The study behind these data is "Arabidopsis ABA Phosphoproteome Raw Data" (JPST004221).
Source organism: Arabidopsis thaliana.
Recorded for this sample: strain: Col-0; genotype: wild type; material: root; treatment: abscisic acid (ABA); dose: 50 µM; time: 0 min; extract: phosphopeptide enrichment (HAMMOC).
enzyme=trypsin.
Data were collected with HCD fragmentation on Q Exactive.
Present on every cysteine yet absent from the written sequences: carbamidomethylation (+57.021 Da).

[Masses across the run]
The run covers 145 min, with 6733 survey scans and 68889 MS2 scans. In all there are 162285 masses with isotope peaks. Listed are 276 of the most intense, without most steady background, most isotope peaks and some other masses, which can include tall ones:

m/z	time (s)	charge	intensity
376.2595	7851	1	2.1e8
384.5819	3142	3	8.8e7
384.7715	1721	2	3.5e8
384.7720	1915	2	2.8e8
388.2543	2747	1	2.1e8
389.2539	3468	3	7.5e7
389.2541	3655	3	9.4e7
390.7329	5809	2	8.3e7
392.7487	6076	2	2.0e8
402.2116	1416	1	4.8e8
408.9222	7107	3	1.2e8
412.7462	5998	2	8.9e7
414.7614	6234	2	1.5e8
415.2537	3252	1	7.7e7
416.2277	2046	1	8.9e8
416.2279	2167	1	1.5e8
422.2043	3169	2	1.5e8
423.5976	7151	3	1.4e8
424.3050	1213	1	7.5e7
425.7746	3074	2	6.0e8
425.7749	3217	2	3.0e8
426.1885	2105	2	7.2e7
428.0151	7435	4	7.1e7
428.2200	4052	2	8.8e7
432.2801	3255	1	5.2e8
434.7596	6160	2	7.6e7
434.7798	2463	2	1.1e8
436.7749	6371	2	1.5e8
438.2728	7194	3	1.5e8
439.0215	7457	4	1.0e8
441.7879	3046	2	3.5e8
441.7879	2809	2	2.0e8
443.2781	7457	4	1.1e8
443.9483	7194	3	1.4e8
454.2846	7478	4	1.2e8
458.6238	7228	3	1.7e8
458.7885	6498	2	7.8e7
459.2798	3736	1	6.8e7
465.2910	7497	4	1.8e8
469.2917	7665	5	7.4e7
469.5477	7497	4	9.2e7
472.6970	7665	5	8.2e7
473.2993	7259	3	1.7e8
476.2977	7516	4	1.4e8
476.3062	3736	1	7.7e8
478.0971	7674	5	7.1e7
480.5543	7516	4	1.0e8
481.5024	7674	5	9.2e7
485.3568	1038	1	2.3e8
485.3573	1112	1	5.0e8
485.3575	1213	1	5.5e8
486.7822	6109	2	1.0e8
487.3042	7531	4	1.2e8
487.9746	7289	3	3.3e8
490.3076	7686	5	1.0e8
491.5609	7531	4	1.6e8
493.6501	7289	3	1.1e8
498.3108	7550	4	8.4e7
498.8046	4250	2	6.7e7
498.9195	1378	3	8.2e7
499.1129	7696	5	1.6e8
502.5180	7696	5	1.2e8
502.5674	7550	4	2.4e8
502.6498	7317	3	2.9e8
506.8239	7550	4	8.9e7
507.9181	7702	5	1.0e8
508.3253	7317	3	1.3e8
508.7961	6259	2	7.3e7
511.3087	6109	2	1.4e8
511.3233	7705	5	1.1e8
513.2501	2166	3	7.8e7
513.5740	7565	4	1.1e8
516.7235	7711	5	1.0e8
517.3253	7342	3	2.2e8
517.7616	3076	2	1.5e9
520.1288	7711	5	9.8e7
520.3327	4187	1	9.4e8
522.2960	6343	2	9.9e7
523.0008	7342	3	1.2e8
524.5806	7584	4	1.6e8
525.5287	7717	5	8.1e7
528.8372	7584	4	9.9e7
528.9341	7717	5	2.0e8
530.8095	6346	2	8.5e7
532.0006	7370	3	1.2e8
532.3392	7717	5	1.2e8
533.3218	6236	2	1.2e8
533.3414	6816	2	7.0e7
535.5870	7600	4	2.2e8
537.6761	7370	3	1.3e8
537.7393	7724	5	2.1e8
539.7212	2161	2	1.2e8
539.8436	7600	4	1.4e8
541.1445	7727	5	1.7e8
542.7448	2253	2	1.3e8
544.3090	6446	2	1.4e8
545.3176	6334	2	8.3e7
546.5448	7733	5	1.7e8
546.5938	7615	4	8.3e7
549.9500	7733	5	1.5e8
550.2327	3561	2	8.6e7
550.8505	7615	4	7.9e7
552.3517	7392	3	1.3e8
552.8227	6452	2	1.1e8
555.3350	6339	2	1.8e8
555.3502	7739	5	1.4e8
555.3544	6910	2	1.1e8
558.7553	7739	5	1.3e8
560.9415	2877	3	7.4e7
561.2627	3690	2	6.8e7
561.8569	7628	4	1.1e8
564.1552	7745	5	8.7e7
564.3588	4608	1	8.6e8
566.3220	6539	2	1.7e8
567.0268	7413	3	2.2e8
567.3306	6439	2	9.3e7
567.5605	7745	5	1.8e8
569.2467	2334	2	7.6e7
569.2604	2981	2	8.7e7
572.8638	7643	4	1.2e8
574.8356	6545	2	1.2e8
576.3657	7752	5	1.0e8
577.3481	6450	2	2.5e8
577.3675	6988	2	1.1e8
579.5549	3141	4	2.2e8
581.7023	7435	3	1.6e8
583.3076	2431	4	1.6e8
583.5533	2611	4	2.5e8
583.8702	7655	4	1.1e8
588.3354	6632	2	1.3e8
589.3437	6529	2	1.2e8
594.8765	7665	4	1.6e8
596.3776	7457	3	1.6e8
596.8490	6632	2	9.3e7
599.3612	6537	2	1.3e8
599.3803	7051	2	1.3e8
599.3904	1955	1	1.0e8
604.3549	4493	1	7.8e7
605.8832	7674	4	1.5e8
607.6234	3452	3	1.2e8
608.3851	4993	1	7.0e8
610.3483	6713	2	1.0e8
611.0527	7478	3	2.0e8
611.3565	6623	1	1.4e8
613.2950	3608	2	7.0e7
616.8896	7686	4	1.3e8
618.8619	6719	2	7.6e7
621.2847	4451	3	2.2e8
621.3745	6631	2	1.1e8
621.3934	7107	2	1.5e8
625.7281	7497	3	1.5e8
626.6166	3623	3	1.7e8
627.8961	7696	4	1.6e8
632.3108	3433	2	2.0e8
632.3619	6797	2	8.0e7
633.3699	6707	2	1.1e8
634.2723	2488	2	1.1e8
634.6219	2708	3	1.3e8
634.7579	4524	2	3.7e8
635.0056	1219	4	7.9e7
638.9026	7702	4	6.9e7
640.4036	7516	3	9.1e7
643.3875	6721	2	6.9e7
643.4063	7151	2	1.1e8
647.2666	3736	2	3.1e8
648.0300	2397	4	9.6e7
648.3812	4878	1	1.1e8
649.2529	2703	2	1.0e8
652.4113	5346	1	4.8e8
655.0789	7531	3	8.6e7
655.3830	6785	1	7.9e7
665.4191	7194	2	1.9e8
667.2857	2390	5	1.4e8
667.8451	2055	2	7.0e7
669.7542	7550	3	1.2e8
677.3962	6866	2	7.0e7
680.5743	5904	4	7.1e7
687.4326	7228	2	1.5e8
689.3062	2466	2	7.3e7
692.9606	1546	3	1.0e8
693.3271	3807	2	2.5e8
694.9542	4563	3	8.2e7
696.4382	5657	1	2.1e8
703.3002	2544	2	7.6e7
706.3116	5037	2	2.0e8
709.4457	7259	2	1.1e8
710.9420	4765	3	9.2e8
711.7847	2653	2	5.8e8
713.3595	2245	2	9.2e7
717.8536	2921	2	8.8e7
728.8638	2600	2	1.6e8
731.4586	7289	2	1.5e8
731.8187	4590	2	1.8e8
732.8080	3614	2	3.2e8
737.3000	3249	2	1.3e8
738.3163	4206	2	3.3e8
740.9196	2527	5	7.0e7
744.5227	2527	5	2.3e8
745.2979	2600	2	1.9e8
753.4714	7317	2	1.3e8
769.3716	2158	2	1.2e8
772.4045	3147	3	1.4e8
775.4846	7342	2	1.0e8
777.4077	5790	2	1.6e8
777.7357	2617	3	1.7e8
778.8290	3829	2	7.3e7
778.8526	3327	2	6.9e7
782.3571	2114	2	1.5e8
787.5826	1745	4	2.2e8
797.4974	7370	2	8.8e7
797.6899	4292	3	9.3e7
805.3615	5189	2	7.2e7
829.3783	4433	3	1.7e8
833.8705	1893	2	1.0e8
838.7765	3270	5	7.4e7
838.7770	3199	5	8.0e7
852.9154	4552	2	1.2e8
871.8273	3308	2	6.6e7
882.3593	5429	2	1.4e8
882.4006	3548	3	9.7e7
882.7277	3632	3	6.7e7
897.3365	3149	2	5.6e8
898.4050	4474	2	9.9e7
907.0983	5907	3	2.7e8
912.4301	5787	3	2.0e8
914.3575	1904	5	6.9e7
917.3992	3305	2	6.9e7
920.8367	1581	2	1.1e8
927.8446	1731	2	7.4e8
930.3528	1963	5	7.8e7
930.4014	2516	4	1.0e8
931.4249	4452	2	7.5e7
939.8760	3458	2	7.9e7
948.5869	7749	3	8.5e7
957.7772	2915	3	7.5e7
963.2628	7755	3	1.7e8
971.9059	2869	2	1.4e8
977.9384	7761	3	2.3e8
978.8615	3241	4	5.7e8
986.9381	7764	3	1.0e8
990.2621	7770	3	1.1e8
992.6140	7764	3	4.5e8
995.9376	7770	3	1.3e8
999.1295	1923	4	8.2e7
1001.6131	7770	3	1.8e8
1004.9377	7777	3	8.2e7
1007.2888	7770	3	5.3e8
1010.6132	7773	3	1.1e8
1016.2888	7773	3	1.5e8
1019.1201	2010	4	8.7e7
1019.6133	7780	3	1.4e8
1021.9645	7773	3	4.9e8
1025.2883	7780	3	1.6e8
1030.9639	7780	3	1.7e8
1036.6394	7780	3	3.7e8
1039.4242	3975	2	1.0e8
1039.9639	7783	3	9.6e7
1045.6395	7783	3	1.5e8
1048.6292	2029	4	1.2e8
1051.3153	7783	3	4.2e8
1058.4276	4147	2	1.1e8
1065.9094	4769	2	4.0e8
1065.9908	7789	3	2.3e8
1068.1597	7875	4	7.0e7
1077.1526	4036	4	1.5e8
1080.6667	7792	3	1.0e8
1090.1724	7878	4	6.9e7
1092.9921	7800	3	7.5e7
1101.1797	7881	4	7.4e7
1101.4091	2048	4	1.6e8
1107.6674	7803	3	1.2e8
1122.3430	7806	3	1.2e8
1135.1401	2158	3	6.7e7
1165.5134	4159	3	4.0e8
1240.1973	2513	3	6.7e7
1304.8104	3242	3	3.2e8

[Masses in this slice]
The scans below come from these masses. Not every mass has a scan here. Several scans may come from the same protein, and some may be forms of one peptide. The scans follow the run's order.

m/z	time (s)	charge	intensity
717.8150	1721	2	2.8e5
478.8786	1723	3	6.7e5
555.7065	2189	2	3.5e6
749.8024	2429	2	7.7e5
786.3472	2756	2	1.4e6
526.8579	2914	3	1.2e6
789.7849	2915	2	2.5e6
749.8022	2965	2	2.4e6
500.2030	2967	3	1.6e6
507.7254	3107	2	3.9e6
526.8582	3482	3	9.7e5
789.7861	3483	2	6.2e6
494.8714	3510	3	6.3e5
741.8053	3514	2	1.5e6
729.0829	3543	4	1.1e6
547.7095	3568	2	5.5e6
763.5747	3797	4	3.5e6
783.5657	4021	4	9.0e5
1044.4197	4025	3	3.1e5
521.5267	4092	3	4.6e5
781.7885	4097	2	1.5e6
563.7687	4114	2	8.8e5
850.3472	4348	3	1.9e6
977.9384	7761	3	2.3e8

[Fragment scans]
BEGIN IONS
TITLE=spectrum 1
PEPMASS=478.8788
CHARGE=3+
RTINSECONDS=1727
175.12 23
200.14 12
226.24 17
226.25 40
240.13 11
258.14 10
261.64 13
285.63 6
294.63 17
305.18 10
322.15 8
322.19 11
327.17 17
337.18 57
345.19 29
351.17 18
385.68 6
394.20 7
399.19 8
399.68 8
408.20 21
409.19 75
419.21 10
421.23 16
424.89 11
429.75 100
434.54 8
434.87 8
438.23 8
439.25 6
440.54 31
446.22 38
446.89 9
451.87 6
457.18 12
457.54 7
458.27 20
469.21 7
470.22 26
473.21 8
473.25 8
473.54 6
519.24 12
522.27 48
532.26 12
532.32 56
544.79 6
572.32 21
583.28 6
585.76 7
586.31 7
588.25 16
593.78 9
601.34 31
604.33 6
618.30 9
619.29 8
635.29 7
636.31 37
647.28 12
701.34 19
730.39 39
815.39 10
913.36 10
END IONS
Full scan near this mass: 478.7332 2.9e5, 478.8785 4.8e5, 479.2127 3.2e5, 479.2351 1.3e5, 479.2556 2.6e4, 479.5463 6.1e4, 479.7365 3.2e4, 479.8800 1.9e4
Labelled peaks:
175.12,y1+
322.15,y2+
409.19,y3+
522.27,y4+
261.64,y4++
636.31,y5+
593.78,y9++
519.24,b4+
913.36,b7+
457.18,b7++
345.19,y3-CH4SO+
458.27,y4-CH4SO+
572.32,y5-CH4SO+
618.30,y5-H2O+
619.29,y5-NH3+
544.79,y9-H3PO4++
588.25,b5-H3PO4+
294.63,b5-H3PO4++
701.34,b6-H3PO4+
351.17,b6-H3PO4++
815.39,b7-H3PO4+
408.20,b7-H3PO4++
446.22,prec-H3PO4+++
457.54,prec-CH4SO+++
473.21,prec-NH3+++
Best hit: TM(ox)RNS(ph)LNISM(ox)R
Assignment confidence: firm, 99%
Source protein: Calcium-dependent protein kinase 5 (CPK5, Q38871)

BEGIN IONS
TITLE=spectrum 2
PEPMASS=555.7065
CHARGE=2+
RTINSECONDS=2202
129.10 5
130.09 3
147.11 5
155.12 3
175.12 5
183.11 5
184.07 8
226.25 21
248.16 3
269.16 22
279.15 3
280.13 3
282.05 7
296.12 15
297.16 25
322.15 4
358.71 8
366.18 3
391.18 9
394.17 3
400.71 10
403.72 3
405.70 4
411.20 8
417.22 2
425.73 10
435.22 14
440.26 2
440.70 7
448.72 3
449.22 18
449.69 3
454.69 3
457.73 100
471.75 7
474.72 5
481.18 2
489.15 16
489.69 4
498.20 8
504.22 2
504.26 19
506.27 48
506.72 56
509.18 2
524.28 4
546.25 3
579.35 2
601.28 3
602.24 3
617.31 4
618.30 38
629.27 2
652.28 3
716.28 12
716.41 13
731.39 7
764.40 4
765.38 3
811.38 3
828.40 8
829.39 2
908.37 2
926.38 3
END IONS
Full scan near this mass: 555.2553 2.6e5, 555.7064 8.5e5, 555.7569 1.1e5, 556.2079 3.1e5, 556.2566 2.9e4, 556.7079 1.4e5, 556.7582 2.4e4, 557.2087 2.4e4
Labelled peaks:
175.12,y1+
322.15,y2+
489.15,y3+
602.24,y4+
716.28,y5+
282.05,b2+
509.18,b4+
391.18,y3-H3PO4+
504.26,y4-H3PO4+
618.30,y5-H3PO4+
652.28,y5-CH4SO+
731.39,y6-H3PO4+
449.69,y7-H3PO4++
184.07,b2-H3PO4+
297.16,b3-H3PO4+
411.20,b4-H3PO4+
524.28,b5-H3PO4+
481.18,a4+
506.72,prec-H3PO4++
Best hit: NS(ph)LNIS(ph)M(ox)R
Assignment confidence: firm, 99%
Source protein: Calcium-dependent protein kinase 5 (CPK5, Q38871) (or a close relative)

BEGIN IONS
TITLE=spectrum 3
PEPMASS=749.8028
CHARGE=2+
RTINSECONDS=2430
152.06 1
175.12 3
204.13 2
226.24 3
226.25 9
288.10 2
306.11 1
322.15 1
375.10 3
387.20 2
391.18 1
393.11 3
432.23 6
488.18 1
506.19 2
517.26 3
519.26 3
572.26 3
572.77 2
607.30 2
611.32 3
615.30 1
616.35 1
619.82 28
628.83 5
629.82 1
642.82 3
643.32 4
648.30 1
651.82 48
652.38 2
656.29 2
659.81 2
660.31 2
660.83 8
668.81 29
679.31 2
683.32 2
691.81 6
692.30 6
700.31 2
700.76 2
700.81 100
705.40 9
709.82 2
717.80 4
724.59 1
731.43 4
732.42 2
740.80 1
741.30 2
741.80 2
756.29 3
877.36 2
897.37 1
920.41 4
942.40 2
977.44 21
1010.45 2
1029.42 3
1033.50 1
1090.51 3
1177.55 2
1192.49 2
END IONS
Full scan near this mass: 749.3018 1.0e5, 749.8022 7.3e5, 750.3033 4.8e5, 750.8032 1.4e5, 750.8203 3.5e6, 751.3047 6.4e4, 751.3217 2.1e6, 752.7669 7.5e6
Relative to scan 2, this peptide measures about 388.19 Da heavier. Shared peaks include scan 2's y1+ and y2+. Moved by the same mass: scan 2's b4+ to 897.37 (b7+ here).
Labelled peaks:
175.12,y1+
322.15,y2+
897.37,b7+
1010.45,b8+
391.18,y3-H3PO4+
572.26,b5-H3PO4+
700.81,prec-H3PO4++
717.80,prec-CH4SO++
740.80,prec-H2O++
741.30,prec-NH3++
741.80,prec-NH3++ isotope
Best hit: T(ph)MRNSLNIS(ph)M(ox)R
Assignment confidence: tentative, 55%
Also possible: TMRNS(ph)LNIS(ph)M(ox)R (tentative, 45%)
Source protein: Calcium-dependent protein kinase 5 (CPK5, Q38871)

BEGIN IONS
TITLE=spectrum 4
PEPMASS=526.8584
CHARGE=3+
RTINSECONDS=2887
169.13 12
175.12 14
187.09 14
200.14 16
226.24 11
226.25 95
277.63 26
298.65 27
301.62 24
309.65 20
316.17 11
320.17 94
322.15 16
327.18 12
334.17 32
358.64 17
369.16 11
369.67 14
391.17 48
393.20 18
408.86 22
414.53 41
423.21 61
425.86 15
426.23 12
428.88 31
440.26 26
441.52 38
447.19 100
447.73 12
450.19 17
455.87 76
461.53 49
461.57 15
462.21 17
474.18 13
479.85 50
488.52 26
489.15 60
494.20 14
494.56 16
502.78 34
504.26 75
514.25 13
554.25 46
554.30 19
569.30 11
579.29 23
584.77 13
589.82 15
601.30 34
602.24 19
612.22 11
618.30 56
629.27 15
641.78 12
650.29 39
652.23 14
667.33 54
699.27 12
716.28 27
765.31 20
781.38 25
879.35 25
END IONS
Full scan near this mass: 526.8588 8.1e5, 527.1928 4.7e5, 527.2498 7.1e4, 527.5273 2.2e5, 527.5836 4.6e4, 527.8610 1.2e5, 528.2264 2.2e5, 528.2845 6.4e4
Against scan 2, the neutral mass is about 468.15 Da heavier. Recurring here: that scan's y1+, y2+, y3+, y4+ and y5+.
Labelled peaks:
175.12,y1+
322.15,y2+
489.15,y3+
602.24,y4+
301.62,y4++
716.28,y5+
358.64,y5++
699.27,y10++
391.17,y3-H3PO4+
504.26,y4-H3PO4+
618.30,y5-H3PO4+
309.65,y5-H3PO4++
584.77,y9-H3PO4++
650.29,y10-H3PO4++
652.23,b5-H3PO4+
765.31,b6-H3PO4+
879.35,b7-H3PO4+
494.20,prec-H3PO4+++
Best hit: T(ph)MRNS(ph)LNIS(ph)M(ox)R
Assignment confidence: firm, 98%
Source protein: Calcium-dependent protein kinase 5 (CPK5, Q38871)

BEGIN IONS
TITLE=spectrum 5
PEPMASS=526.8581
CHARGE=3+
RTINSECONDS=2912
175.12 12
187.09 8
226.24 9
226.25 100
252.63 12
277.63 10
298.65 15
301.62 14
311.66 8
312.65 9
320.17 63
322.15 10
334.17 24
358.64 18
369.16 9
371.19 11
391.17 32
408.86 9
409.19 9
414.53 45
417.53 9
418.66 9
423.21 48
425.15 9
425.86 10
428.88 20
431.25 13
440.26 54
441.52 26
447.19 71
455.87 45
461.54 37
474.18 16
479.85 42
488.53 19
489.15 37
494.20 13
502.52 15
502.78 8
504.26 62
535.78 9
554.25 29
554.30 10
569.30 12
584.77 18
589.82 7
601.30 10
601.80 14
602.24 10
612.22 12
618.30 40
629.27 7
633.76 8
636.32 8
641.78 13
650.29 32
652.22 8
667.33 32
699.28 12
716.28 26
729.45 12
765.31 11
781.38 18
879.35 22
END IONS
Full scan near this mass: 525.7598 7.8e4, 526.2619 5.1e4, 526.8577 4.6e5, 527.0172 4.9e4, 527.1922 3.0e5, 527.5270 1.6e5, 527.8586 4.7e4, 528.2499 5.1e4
The same precursor as scan 4 and at about the same time. Shared peaks include scan 4's y1+, y2+, y3+, y4+, y4++, y5+, y5++ and y10++.
Labelled peaks:
175.12,y1+
322.15,y2+
489.15,y3+
602.24,y4+
301.62,y4++
716.28,y5+
358.64,y5++
633.76,y9++
699.28,y10++
391.17,y3-H3PO4+
425.15,y3-CH4SO+
504.26,y4-H3PO4+
252.63,y4-H3PO4++
618.30,y5-H3PO4+
584.77,y9-H3PO4++
650.29,y10-H3PO4++
371.19,b3-H3PO4+
652.22,b5-H3PO4+
765.31,b6-H3PO4+
879.35,b7-H3PO4+
494.20,prec-H3PO4+++
Best hit: T(ph)MRNS(ph)LNIS(ph)M(ox)R
Assignment confidence: firm, 99%
Source protein: Calcium-dependent protein kinase 5 (CPK5, Q38871)

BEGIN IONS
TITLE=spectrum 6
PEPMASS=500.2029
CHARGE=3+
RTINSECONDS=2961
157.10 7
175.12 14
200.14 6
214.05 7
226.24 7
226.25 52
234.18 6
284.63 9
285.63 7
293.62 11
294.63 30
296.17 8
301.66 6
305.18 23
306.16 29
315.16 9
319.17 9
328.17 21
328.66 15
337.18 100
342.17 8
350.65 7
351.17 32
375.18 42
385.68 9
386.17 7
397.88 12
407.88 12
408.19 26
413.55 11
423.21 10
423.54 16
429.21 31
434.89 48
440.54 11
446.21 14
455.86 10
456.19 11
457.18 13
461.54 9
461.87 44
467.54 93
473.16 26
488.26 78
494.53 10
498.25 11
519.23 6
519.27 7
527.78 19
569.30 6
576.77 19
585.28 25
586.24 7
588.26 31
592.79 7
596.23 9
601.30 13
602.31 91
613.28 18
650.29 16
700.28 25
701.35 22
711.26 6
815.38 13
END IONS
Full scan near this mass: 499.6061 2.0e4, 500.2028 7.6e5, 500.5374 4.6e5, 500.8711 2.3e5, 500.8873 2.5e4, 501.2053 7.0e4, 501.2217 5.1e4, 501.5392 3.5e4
Relative to scan 1, the neutral mass is about 63.97 Da heavier. The peaks in common include that scan's b4+, b7++ and y1+. Moved by the same mass, divided by the ion's charge: that scan's y3+ to 473.16, y4+ to 586.24, y4++ to 293.62, y5+ to 700.28.
Labelled peaks:
175.12,y1+
306.16,y2+
473.16,y3+
586.24,y4+
293.62,y4++
700.28,y5+
350.65,y5++
519.23,b4+
457.18,b7++
375.18,y3-H3PO4+
488.26,y4-H3PO4+
602.31,y5-H3PO4+
301.66,y5-H3PO4++
576.77,y9-H3PO4++
650.29,y10-H3PO4++
588.26,b5-H3PO4+
294.63,b5-H3PO4++
701.35,b6-H3PO4+
351.17,b6-H3PO4++
815.38,b7-H3PO4+
408.19,b7-H3PO4++
467.54,prec-H3PO4+++
494.53,prec-NH3+++
Best hit: TM(ox)RNS(ph)LNIS(ph)MR
Assignment confidence: firm, 99%
Source protein: Calcium-dependent protein kinase 5 (CPK5, Q38871)

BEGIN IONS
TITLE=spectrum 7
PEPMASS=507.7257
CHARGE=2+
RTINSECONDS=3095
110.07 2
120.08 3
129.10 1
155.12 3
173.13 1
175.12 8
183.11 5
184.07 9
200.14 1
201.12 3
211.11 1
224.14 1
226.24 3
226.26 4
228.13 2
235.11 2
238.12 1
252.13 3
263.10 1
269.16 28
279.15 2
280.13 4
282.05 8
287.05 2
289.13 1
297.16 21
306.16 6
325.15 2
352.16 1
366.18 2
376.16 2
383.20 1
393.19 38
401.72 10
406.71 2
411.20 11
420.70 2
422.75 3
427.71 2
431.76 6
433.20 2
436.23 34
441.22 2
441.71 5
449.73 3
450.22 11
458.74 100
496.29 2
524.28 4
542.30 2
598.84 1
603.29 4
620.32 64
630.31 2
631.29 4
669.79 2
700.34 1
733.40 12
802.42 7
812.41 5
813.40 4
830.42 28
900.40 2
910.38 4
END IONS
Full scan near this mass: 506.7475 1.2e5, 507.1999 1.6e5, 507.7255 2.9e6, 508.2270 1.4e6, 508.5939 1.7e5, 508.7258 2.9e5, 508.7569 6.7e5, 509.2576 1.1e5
Against scan 2, the neutral mass is about 95.96 Da lighter. Shared peaks include that scan's b2+ and y1+. Moved by the same mass: scan 2's y3+ to 393.19, y5+ to 620.32.
Labelled peaks:
175.12,y1+
306.16,y2+
393.19,y3+
620.32,y5+
733.40,y6+
900.40,y7+
282.05,b2+
289.13,y2-NH3+
376.16,y3-NH3+
603.29,y5-NH3+
802.42,y7-H3PO4+
401.72,y7-H3PO4++
184.07,b2-H3PO4+
297.16,b3-H3PO4+
411.20,b4-H3PO4+
524.28,b5-H3PO4+
458.74,prec-H3PO4++
173.13,int(IS-CO)
183.11,int(IS-H2O)
200.14,int(LN-CO)
201.12,int(IS)
228.13,int(LN)
Best hit: NS(ph)LNISMR
Assignment confidence: firm, 99%
Source protein: Calcium-dependent protein kinase 5 (CPK5, Q38871) (or a close relative)

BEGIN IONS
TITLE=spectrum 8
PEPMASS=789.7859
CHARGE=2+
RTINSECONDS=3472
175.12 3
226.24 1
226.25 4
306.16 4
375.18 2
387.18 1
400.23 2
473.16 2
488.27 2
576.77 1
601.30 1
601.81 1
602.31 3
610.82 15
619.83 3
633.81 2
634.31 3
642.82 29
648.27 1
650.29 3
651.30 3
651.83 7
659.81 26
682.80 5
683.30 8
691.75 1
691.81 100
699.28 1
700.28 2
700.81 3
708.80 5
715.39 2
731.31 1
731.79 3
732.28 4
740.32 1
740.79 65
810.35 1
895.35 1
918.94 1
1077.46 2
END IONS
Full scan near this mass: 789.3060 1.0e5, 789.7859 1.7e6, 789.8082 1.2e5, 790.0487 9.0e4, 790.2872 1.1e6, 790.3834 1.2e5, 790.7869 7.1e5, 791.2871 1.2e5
Compared with scan 6, the neutral mass is about 79.97 Da heavier. The peaks in common include scan 6's y1+, y2+, y3+ and y5+.
Labelled peaks:
175.12,y1+
306.16,y2+
473.16,y3+
700.28,y5+
699.28,y10++
375.18,y3-H3PO4+
488.27,y4-H3PO4+
602.31,y5-H3PO4+
715.39,y6-H3PO4+
576.77,y9-H3PO4++
650.29,y10-H3PO4++
387.18,b3-H3PO4+
895.35,b7-H3PO4+
740.79,prec-H3PO4++
Best hit: T(ph)M(ox)RNS(ph)LNIS(ph)MR
Assignment confidence: firm, 99%
Source protein: Calcium-dependent protein kinase 5 (CPK5, Q38871)

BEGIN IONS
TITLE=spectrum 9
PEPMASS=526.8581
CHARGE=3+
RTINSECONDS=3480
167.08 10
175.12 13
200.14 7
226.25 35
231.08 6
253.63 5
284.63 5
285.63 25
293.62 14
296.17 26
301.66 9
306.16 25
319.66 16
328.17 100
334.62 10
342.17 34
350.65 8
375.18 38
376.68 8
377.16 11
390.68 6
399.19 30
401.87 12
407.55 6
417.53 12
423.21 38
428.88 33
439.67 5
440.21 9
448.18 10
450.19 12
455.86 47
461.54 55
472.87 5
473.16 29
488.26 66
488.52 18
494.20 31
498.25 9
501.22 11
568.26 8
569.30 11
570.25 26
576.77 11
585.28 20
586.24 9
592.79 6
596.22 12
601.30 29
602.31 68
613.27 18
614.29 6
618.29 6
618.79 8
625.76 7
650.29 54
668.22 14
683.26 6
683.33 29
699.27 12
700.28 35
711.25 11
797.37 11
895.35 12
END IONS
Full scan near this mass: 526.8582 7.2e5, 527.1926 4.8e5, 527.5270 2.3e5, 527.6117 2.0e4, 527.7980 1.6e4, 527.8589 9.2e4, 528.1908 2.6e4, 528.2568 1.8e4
Same neutral mass as scan 8, at another charge and at about the same time. Shared peaks include that scan's y1+, y2+, y3+, y5+ and y10++.
Labelled peaks:
175.12,y1+
306.16,y2+
473.16,y3+
586.24,y4+
293.62,y4++
700.28,y5+
350.65,y5++
625.76,y9++
699.27,y10++
375.18,y3-H3PO4+
488.26,y4-H3PO4+
602.31,y5-H3PO4+
683.26,y5-NH3+
301.66,y5-H3PO4++
576.77,y9-H3PO4++
650.29,y10-H3PO4++
231.08,b2-H3PO4+
501.22,b4-H3PO4+
668.22,b5-H3PO4+
334.62,b5-H3PO4++
895.35,b7-H3PO4+
448.18,b7-H3PO4++
494.20,prec-H3PO4+++
Best hit: T(ph)M(ox)RNS(ph)LNIS(ph)MR
Assignment confidence: firm, 99%
Source protein: Calcium-dependent protein kinase 5 (CPK5, Q38871)

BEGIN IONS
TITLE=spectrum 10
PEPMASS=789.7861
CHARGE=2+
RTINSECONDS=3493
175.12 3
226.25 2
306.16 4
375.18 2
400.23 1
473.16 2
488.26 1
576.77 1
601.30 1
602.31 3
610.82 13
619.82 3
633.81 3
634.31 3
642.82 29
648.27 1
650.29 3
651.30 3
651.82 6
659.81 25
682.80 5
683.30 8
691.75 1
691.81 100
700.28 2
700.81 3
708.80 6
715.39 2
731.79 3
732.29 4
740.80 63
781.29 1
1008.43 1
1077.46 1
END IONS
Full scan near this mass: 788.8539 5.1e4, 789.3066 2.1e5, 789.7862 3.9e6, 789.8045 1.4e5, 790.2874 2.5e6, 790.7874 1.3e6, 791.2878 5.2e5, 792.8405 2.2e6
Same precursor as scan 8 and at about the same time. Shared peaks include scan 8's y1+, y2+, y3+ and y5+.
Labelled peaks:
175.12,y1+
306.16,y2+
473.16,y3+
700.28,y5+
375.18,y3-H3PO4+
488.26,y4-H3PO4+
602.31,y5-H3PO4+
715.39,y6-H3PO4+
576.77,y9-H3PO4++
650.29,y10-H3PO4++
1008.43,b8-H3PO4+
740.80,prec-H3PO4++
781.29,prec-NH3++
Best hit: T(ph)M(ox)RNS(ph)LNIS(ph)MR
Assignment confidence: firm, 99%
Source protein: Calcium-dependent protein kinase 5 (CPK5, Q38871)

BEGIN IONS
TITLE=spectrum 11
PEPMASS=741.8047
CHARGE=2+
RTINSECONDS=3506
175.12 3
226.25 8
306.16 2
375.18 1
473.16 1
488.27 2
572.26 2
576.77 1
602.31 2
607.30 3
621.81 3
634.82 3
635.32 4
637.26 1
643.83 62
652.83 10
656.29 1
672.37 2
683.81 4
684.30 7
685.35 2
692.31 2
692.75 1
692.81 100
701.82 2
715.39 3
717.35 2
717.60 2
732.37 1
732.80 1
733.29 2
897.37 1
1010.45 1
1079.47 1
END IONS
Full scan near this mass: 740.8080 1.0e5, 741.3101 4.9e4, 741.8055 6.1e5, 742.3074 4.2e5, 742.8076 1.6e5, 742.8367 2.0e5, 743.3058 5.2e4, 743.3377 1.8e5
Compared with scan 6, this peptide measures about 15.99 Da lighter. Recurring here: scan 6's y1+, y2+ and y3+.
Labelled peaks:
175.12,y1+
306.16,y2+
473.16,y3+
897.37,b7+
1010.45,b8+
375.18,y3-H3PO4+
488.27,y4-H3PO4+
602.31,y5-H3PO4+
715.39,y6-H3PO4+
576.77,y9-H3PO4++
572.26,b5-H3PO4+
685.35,b6-H3PO4+
1079.47,b9-H3PO4+
692.81,prec-H3PO4++
732.80,prec-H2O++
733.29,prec-NH3++
Best hit: TMRNS(ph)LNIS(ph)MR
Assignment confidence: good, 90%
Also possible: T(ph)MRNSLNIS(ph)MR (speculative, 5%)
Source protein: Calcium-dependent protein kinase 5 (CPK5, Q38871)

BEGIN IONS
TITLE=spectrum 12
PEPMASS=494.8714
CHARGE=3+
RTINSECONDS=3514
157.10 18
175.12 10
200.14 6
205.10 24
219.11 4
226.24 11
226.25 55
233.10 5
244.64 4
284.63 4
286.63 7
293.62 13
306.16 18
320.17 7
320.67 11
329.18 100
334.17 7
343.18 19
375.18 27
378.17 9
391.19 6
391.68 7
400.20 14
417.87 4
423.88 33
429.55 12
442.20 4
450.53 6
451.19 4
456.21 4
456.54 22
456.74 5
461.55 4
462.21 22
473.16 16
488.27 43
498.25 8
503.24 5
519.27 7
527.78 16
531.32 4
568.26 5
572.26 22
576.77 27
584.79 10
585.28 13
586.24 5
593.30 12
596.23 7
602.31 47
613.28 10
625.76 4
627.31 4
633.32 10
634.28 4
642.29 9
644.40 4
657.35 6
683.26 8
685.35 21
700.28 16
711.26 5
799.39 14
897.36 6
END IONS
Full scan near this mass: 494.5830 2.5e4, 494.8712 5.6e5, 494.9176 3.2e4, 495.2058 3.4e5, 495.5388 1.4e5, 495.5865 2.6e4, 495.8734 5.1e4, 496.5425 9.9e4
Same neutral mass as scan 11, in a different charge state and at about the same time. Recurring here: that scan's b7+, y1+, y2+ and y3+.
Labelled peaks:
175.12,y1+
306.16,y2+
473.16,y3+
586.24,y4+
293.62,y4++
700.28,y5+
625.76,y9++
233.10,b2+
503.24,b4+
897.36,b7+
375.18,y3-H3PO4+
488.27,y4-H3PO4+
244.64,y4-H3PO4++
602.31,y5-H3PO4+
683.26,y5-NH3+
576.77,y9-H3PO4++
642.29,y10-H3PO4++
572.26,b5-H3PO4+
286.63,b5-H3PO4++
685.35,b6-H3PO4+
343.18,b6-H3PO4++
799.39,b7-H3PO4+
400.20,b7-H3PO4++
456.74,b8-H3PO4++
205.10,a2+
462.21,prec-H3PO4+++
Best hit: TMRNS(ph)LNIS(ph)MR
Assignment confidence: firm, 99%
Source protein: Calcium-dependent protein kinase 5 (CPK5, Q38871)

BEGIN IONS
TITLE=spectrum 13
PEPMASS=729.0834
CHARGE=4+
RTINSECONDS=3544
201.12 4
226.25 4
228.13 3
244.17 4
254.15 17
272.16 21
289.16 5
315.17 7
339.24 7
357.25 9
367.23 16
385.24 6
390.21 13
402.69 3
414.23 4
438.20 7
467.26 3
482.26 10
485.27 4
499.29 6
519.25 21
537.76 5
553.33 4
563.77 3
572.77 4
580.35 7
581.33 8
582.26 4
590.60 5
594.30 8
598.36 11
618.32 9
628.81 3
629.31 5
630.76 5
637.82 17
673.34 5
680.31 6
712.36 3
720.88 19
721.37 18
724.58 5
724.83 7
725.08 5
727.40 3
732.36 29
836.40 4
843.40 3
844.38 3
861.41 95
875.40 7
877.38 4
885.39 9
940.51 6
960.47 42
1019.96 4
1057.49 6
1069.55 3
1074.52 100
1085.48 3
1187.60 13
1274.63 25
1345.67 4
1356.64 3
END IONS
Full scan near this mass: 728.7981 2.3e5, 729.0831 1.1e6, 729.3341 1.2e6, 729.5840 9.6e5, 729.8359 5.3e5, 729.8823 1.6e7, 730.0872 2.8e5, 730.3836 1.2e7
Labelled peaks:
244.17,y2+
877.38,y7+
885.39,y16++
590.60,y16+++
1019.96,y19++
680.31,y19+++
402.69,b7++
875.40,b8+
438.20,b8++
572.77,b11++
390.21,y7-H3PO4++
836.40,y16-H3PO4++
563.77,b11-H2O++
724.58,prec-H2O++++
724.83,prec-NH3++++
725.08,prec-NH3++++ isotope
Best hit: ETHEVHAAPATPGNSYSSSITDHLS(ph)PK
Assignment confidence: tentative, 40%
Also possible: ETHEVHAAPATPGNSYSSSIT(ph)DHLSPK (speculative, 20%); another sequence or form (tentative, 40%)
Source protein: Calmodulin-binding transcription activator 5 (CAMTA5, O23463), if the peptide is right
Likely co-fragmented peptide: LASINVENVETNR, 2+, precursor 729.88. Ions: b3+ 272.16, y2+ 289.16, b4+ 385.24, b5+ 499.29, y4+ 519.25, b6+ 598.36, y5+ 618.32, b7+ 727.40, y6+ 732.36, y7+ 861.41, b9+ 940.51, y8+ 960.47, b10+ 1069.55, y9+ 1074.52, y10+ 1187.60, y11+ 1274.63, y12+ 1345.67

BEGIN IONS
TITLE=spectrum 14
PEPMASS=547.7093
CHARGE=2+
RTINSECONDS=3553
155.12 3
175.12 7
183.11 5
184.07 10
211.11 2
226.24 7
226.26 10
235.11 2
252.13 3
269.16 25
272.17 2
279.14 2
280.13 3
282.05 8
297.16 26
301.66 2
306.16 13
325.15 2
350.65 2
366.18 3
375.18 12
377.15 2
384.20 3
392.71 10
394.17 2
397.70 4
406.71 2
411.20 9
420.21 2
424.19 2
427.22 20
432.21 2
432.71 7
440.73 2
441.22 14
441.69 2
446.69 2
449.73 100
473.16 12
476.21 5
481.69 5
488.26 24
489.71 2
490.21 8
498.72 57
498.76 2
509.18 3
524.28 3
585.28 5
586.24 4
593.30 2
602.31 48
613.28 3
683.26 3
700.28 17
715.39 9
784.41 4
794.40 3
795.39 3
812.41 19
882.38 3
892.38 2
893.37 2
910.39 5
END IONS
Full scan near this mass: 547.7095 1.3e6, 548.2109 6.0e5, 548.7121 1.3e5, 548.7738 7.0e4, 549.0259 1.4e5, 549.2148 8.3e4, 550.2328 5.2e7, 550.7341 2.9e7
Compared with scan 7, this peptide measures about 79.97 Da heavier. Shared peaks include that scan's b2+, y1+ and y2+. Shifted by that mass: scan 7's y3+ to 473.16, y5+ to 700.28.
Labelled peaks:
175.12,y1+
306.16,y2+
473.16,y3+
586.24,y4+
700.28,y5+
350.65,y5++
282.05,b2+
509.18,b4+
375.18,y3-H3PO4+
488.26,y4-H3PO4+
602.31,y5-H3PO4+
683.26,y5-NH3+
301.66,y5-H3PO4++
715.39,y6-H3PO4+
882.38,y7-H3PO4+
441.69,y7-H3PO4++
184.07,b2-H3PO4+
297.16,b3-H3PO4+
411.20,b4-H3PO4+
524.28,b5-H3PO4+
498.72,prec-H3PO4++
Best hit: NS(ph)LNIS(ph)MR
Assignment confidence: firm, 99%
Source protein: Calcium-dependent protein kinase 5 (CPK5, Q38871) (or a close relative)

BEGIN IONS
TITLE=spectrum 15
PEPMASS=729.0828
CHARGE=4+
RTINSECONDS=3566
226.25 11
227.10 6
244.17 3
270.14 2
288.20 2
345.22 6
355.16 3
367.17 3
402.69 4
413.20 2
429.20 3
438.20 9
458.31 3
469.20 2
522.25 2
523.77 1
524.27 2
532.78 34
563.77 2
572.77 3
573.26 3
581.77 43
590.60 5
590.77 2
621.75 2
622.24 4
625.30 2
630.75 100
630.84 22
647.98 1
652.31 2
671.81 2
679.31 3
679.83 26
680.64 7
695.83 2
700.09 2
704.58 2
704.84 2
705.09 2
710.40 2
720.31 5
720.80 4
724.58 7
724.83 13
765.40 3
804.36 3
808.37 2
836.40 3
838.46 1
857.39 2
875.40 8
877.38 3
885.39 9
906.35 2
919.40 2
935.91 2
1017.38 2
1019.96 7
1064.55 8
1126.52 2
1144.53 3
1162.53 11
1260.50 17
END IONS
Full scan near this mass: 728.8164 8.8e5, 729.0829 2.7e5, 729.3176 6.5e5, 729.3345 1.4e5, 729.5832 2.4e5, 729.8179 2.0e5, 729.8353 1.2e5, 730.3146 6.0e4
Labelled peaks:
244.17,y2+
877.38,y7+
885.39,y16++
590.60,y16+++
935.91,y17++
1019.96,y19++
367.17,b6++
804.36,b7+
402.69,b7++
875.40,b8+
438.20,b8++
522.25,b10++
1144.53,b11+
572.77,b11++
836.40,y16-H3PO4++
857.39,b8-H2O+
429.20,b8-H2O++
1126.52,b11-H2O+
563.77,b11-H2O++
704.58,prec-H3PO4++++
724.58,prec-H2O++++
724.83,prec-NH3++++
270.14,int(PAT)
704.84,prec-H3PO4++++ isotope
705.09,prec-H3PO4++++ 2nd isotope
Best hit: ETHEVHAAPATPGNSYSSSITDHLS(ph)PK
Assignment confidence: fair, 75%
Also possible: ETHEVHAAPATPGNSYSSSIT(ph)DHLSPK (speculative, 10%); another sequence or form (speculative, 15%)
Source protein: Calmodulin-binding transcription activator 5 (CAMTA5, O23463)

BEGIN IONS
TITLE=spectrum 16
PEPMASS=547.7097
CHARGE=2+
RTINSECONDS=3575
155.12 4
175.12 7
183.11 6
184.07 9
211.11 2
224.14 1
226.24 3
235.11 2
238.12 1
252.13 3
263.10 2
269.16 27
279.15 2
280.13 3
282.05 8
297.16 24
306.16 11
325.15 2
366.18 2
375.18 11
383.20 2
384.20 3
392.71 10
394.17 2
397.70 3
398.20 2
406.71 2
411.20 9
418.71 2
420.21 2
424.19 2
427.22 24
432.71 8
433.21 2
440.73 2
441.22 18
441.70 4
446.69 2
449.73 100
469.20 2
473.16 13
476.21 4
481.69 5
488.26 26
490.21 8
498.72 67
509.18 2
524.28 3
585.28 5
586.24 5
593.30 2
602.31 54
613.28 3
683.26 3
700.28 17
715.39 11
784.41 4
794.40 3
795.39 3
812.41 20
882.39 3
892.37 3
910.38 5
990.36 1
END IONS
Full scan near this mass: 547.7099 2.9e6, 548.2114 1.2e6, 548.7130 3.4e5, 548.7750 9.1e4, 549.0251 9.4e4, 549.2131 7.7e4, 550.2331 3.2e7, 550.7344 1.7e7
Same precursor as scan 14 and at about the same time. Recurring here: scan 14's b2+, b4+, y1+, y2+, y3+, y4+ and y5+.
Labelled peaks:
175.12,y1+
306.16,y2+
473.16,y3+
586.24,y4+
700.28,y5+
282.05,b2+
509.18,b4+
375.18,y3-H3PO4+
488.26,y4-H3PO4+
602.31,y5-H3PO4+
683.26,y5-NH3+
715.39,y6-H3PO4+
882.39,y7-H3PO4+
441.70,y7-H3PO4++
184.07,b2-H3PO4+
297.16,b3-H3PO4+
411.20,b4-H3PO4+
524.28,b5-H3PO4+
498.72,prec-H3PO4++
Best hit: NS(ph)LNIS(ph)MR
Assignment confidence: firm, 99%
Source protein: Calcium-dependent protein kinase 5 (CPK5, Q38871) (or a close relative)

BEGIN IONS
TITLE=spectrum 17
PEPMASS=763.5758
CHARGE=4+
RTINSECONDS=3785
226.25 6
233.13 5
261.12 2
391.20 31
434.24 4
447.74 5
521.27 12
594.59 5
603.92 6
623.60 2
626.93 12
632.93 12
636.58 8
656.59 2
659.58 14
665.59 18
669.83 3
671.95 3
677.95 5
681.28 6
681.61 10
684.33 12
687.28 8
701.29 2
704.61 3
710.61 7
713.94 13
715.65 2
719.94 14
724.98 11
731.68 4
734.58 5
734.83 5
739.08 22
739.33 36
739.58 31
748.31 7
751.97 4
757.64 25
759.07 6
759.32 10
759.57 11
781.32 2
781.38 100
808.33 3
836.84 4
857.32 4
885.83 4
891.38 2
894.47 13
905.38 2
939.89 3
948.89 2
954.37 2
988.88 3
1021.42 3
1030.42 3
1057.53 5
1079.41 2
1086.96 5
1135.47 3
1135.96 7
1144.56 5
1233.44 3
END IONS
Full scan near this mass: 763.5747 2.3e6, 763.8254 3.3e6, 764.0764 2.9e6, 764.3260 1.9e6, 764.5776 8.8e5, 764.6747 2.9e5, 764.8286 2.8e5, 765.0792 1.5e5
Labelled peaks:
434.24,y4+
521.27,y5+
684.33,y6+
781.38,y7+
391.20,y7++
894.47,y8+
447.74,y8++
1057.53,y9+
1144.56,y10+
669.83,y12++
1233.44,b10+
857.32,b14++
885.83,b15++
954.37,b16++
636.58,b16+++
665.59,b17+++
1079.41,b18++
719.94,b18+++
1135.96,b19++
757.64,b19+++
1135.47,b10-H3PO4+
701.29,b12-H3PO4++
808.33,b14-H3PO4++
836.84,b15-H3PO4++
905.38,b16-H3PO4++
948.89,b17-H3PO4++
988.88,b17-H2O++
1030.42,b18-H3PO4++
1086.96,b19-H3PO4++
739.08,prec-H3PO4++++
759.07,prec-H2O++++
759.32,prec-NH3++++
233.13,int(PY-CO)
261.12,int(PY)
739.33,prec-H3PO4++++ isotope
739.58,prec-H3PO4++++ 2nd isotope
759.57,prec-NH3++++ isotope
Best hit: TNS(ph)DREFTSDHEVDGHSYLPYSSATR
Assignment confidence: tentative, 40%
Also possible: TNSDREFTS(ph)DHEVDGHSYLPYSSATR (speculative, 25%); TNSDREFT(ph)SDHEVDGHSYLPYSSATR (speculative, 15%); T(ph)NSDREFTSDHEVDGHSYLPYSSATR (speculative, 10%)
Source protein: Uncharacterized protein (AXX17_At5g15450, A0A178UCG8)

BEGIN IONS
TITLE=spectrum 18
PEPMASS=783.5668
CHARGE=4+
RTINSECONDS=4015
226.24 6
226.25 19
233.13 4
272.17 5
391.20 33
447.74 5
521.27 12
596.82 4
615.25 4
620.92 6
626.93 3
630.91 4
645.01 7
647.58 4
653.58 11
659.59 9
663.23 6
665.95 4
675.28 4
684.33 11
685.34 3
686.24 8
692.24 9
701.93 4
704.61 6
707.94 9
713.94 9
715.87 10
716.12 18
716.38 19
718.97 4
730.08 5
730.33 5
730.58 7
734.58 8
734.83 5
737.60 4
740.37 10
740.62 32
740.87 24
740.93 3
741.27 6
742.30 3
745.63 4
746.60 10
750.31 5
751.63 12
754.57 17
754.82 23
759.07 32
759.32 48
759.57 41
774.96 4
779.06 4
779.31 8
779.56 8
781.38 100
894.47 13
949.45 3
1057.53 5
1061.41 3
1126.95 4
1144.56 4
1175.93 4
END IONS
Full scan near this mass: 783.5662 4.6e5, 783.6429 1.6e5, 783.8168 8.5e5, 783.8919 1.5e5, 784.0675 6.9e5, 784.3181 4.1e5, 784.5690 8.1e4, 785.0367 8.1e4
Labelled peaks:
521.27,y5+
684.33,y6+
781.38,y7+
391.20,y7++
894.47,y8+
447.74,y8++
1057.53,y9+
1144.56,y10+
663.23,b16+++
692.24,b17+++
746.60,b18+++
1175.93,b19++
741.27,b12-H3PO4++
1126.95,b19-H3PO4++
759.07,prec-H3PO4++++
779.06,prec-H2O++++
779.31,prec-NH3++++
759.32,prec-H3PO4++++ isotope
759.57,prec-H3PO4++++ 2nd isotope
779.56,prec-NH3++++ isotope
Best hit: T(ph)NSDREFTS(ph)DHEVDGHSYLPYSSATR
Assignment confidence: speculative, 25%
Also possible: T(ph)NS(ph)DREFTSDHEVDGHSYLPYSSATR (speculative, 20%); TNS(ph)DREFTS(ph)DHEVDGHSYLPYSSATR (speculative, 15%); T(ph)NSDREFT(ph)SDHEVDGHSYLPYSSATR (speculative, 10%); another sequence or form (speculative, 30%)
Source protein: Uncharacterized protein (AXX17_At5g15450, A0A178UCG8), if the peptide is right

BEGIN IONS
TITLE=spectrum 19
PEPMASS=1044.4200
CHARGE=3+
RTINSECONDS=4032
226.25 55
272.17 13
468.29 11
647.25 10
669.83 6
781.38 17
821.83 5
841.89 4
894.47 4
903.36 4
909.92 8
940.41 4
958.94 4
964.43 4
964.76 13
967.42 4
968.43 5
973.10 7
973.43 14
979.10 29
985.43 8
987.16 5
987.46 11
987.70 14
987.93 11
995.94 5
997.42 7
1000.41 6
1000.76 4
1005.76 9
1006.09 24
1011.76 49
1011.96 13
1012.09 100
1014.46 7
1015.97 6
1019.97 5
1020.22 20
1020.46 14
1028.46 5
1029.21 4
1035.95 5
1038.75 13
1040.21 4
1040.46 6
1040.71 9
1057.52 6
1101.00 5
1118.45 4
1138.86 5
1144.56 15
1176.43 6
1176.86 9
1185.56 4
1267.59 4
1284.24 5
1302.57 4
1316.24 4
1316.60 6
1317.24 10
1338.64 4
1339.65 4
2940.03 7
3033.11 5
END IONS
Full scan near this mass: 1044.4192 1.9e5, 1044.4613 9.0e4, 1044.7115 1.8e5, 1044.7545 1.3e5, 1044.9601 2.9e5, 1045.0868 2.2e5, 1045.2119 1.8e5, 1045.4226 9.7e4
Labelled peaks:
781.38,y7+
894.47,y8+
1057.52,y9+
1144.56,y10+
1338.64,y12+
669.83,y12++
909.92,y16++
967.42,y17++
958.94,y17-NH3++
1011.76,prec-H3PO4+++
1038.75,prec-NH3+++
1012.09,prec-H3PO4+++ isotope
1339.65,y12+ isotope
Best hit: T(ph)NSDREFTS(ph)DHEVDGHSYLPYSSATR
Assignment confidence: speculative, 35%
Also possible: T(ph)NS(ph)DREFTSDHEVDGHSYLPYSSATR (speculative, 30%); T(ph)NSDREFT(ph)SDHEVDGHSYLPYSSATR (speculative, 15%); another sequence or form (speculative, 20%)
Source protein: Uncharacterized protein (AXX17_At5g15450, A0A178UCG8), if the peptide is right

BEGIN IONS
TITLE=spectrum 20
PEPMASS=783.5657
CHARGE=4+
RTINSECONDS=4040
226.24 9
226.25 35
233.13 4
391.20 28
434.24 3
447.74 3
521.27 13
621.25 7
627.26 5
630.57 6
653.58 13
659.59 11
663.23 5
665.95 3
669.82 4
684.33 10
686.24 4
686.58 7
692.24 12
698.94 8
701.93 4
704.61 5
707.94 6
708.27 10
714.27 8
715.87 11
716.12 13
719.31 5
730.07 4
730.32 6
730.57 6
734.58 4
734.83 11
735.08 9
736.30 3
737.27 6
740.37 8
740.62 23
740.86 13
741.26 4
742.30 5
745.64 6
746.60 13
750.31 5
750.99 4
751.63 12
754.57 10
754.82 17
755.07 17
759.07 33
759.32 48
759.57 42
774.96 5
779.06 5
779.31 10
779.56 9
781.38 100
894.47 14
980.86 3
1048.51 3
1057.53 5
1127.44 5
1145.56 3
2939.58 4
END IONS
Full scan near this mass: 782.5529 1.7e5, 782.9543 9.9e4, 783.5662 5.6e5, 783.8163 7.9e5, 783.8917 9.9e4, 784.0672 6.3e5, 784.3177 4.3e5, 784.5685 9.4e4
Labelled peaks:
434.24,y4+
521.27,y5+
684.33,y6+
781.38,y7+
391.20,y7++
894.47,y8+
447.74,y8++
1057.53,y9+
669.82,y12++
663.23,b16+++
692.24,b17+++
746.60,b18+++
759.07,prec-H3PO4++++
779.06,prec-H2O++++
779.31,prec-NH3++++
759.32,prec-H3PO4++++ isotope
759.57,prec-H3PO4++++ 2nd isotope
779.56,prec-NH3++++ isotope
Best hit: T(ph)NSDREFTS(ph)DHEVDGHSYLPYSSATR
Assignment confidence: speculative, 30%
Also possible: T(ph)NS(ph)DREFTSDHEVDGHSYLPYSSATR (speculative, 20%); TNS(ph)DREFTS(ph)DHEVDGHSYLPYSSATR (speculative, 15%); T(ph)NSDREFT(ph)SDHEVDGHSYLPYSSATR (speculative, 10%); another sequence or form (speculative, 25%)
Source protein: Uncharacterized protein (AXX17_At5g15450, A0A178UCG8), if the peptide is right

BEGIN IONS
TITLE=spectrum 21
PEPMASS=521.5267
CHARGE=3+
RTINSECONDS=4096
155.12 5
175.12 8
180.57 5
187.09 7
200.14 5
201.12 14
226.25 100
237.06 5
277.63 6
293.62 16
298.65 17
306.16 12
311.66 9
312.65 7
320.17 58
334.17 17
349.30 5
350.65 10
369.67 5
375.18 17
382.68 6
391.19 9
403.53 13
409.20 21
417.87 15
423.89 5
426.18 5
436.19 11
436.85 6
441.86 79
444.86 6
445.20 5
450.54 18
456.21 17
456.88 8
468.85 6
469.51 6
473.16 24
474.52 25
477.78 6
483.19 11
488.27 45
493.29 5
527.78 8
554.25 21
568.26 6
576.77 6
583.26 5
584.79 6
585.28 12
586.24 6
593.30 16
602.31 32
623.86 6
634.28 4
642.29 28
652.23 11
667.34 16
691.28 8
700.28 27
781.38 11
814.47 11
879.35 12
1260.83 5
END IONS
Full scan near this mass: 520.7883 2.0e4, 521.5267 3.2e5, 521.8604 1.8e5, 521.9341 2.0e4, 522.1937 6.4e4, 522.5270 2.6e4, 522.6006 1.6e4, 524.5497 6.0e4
Relative to scan 11, this peptide measures about 79.96 Da heavier. Shared peaks include that scan's y1+, y2+ and y3+.
Labelled peaks:
175.12,y1+
306.16,y2+
473.16,y3+
586.24,y4+
293.62,y4++
700.28,y5+
350.65,y5++
691.28,y10++
375.18,y3-H3PO4+
488.27,y4-H3PO4+
602.31,y5-H3PO4+
576.77,y9-H3PO4++
642.29,y10-H3PO4++
652.23,b5-H3PO4+
879.35,b7-H3PO4+
Best hit: T(ph)MRNS(ph)LNIS(ph)MR
Assignment confidence: firm, 99%
Source protein: Calcium-dependent protein kinase 5 (CPK5, Q38871)

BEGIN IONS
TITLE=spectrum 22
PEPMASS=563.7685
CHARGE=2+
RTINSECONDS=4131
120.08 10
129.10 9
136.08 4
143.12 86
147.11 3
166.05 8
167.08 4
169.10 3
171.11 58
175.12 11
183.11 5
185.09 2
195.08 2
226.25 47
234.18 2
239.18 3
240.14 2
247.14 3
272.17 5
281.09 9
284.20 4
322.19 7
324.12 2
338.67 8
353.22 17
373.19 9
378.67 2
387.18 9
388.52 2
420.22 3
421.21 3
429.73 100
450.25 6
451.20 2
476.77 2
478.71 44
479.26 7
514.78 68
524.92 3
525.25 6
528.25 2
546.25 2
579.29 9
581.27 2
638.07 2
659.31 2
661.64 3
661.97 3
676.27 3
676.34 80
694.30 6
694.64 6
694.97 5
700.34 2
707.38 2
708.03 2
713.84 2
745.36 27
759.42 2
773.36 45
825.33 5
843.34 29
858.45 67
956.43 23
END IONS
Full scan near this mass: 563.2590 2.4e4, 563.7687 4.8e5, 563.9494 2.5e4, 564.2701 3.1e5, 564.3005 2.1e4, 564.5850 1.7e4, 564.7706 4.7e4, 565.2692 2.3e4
Labelled peaks:
175.12,y1+
322.19,y2+
450.25,y3+
579.29,y4+
676.34,y5+
338.67,y5++
843.34,y6+
956.43,y7+
478.71,y7++
528.25,y8++
171.11,b2+
284.20,b3+
451.20,b4+
659.31,y5-NH3+
745.36,y6-H3PO4+
825.33,y6-H2O+
373.19,y6-H3PO4++
858.45,y7-H3PO4+
429.73,y7-H3PO4++
479.26,y8-H3PO4++
353.22,b4-H3PO4+
707.38,b7-H3PO4+
143.12,a2+
514.78,prec-H3PO4++
281.09,int(LS(ph))
120.08,imm. F
Best hit: AVLS(ph)PEQFR
Assignment confidence: firm, 99%
Source protein: Peptide methionine sulfoxide reductase B4 (MSRB4, Q9M0Z5) (or a close relative)

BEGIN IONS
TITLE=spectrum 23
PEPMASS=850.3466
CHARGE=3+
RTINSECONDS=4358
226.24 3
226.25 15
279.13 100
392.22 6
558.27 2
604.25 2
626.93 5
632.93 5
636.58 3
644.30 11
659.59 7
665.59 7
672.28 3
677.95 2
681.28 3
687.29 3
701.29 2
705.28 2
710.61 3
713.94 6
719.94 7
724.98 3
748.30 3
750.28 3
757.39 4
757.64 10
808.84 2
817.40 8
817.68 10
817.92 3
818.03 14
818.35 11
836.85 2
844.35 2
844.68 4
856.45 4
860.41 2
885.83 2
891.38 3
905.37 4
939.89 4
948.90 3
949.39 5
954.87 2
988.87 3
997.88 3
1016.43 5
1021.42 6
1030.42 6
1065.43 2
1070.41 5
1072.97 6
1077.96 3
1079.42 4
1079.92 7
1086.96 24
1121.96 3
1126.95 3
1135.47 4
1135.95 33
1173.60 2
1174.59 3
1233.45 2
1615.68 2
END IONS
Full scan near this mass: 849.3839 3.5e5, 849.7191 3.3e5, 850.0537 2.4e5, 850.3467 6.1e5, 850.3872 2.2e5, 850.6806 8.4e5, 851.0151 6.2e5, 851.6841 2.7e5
Labelled peaks:
279.13,y2+
392.22,y3+
1233.45,b10+
750.28,b12++
885.83,b15++
997.88,b17++
1079.42,b18++
1135.95,b19++
1135.47,b10-H3PO4+
701.29,b12-H3PO4++
1615.68,b14-H3PO4+
836.85,b15-H3PO4++
905.37,b16-H3PO4++
948.90,b17-H3PO4++
988.87,b17-H2O++
1030.42,b18-H3PO4++
1070.41,b18-H2O++
1086.96,b19-H3PO4++
1126.95,b19-H2O++
844.35,prec-H2O+++
844.68,prec-NH3+++
949.39,b17-H3PO4++ isotope
1079.92,b18++ isotope
Best hit: TNSDREFTS(ph)DHEVDGHSYLPY
Assignment confidence: speculative, 35%
Also possible: TNS(ph)DREFTSDHEVDGHSYLPY (speculative, 30%); TNSDREFT(ph)SDHEVDGHSYLPY (speculative, 15%); T(ph)NSDREFTSDHEVDGHSYLPY (speculative, 10%)
Source protein: Uncharacterized protein (AXX17_At5g15450, A0A178UCG8)

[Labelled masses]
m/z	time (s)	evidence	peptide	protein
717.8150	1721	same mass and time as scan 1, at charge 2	TM(ox)RNS(ph)LNISM(ox)R	CPK5
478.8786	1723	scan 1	TM(ox)RNS(ph)LNISM(ox)R	CPK5
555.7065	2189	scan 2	NS(ph)LNIS(ph)M(ox)R	CPK5 (or a close relative)
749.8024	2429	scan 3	T(ph)MRNSLNIS(ph)M(ox)R (site uncertain)	CPK5
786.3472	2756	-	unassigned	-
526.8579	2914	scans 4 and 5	T(ph)MRNS(ph)LNIS(ph)M(ox)R	CPK5
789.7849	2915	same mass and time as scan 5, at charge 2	T(ph)MRNS(ph)LNIS(ph)M(ox)R	CPK5
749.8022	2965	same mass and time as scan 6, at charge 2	TM(ox)RNS(ph)LNIS(ph)MR	CPK5
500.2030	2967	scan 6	TM(ox)RNS(ph)LNIS(ph)MR	CPK5
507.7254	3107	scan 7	NS(ph)LNISMR	CPK5 (or a close relative)
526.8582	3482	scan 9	T(ph)M(ox)RNS(ph)LNIS(ph)MR	CPK5
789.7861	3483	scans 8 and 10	T(ph)M(ox)RNS(ph)LNIS(ph)MR	CPK5
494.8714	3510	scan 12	TMRNS(ph)LNIS(ph)MR	CPK5
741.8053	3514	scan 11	TMRNS(ph)LNIS(ph)MR (site uncertain)	CPK5
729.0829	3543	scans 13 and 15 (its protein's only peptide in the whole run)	ETHEVHAAPATPGNSYSSSITDHLS(ph)PK (site uncertain)	CAMTA5 (rests on one peptide)
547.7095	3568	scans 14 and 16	NS(ph)LNIS(ph)MR	CPK5 (or a close relative)
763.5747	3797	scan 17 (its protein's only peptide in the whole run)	TNS(ph)DREFTSDHEVDGHSYLPYSSATR (site uncertain)	Uncharacterized protein (A0A178UCG8) (rests on one peptide)
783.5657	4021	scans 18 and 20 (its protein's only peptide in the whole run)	T(ph)NSDREFTS(ph)DHEVDGHSYLPYSSATR (only a guess)	Uncharacterized protein (A0A178UCG8), if the peptide is right (rests on one peptide)
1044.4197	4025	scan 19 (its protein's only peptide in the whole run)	T(ph)NSDREFTS(ph)DHEVDGHSYLPYSSATR (only a guess)	Uncharacterized protein (A0A178UCG8), if the peptide is right (rests on one peptide)
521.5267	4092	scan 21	T(ph)MRNS(ph)LNIS(ph)MR	CPK5
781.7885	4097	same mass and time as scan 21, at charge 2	T(ph)MRNS(ph)LNIS(ph)MR	CPK5
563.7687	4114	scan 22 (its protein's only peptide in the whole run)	AVLS(ph)PEQFR	MSRB4 (or a close relative) (rests on one peptide)
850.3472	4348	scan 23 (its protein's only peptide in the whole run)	TNSDREFTS(ph)DHEVDGHSYLPY (site uncertain)	Uncharacterized protein (A0A178UCG8) (rests on one peptide)
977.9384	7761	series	likely a PEG-type polymer or detergent, in a series with steps of C2H4O	-

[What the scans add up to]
- Scans 1, 2, 3, 4, 5, 6, 7, 8, 9, 10, 11, 12, 14, 16 and 21: 2 peptides of Calcium-dependent protein kinase 5 (CPK5, Q38871). These scans cover residues 544-554 of its 556 residues. 1 of the peptides could also come from a close relative.
- Scans 17 and 23: 2 peptides of Uncharacterized protein (AXX17_At5g15450, A0A178UCG8). These scans cover residues 292-317 of its 348 residues. Scans 18, 19 and 20 may belong here too.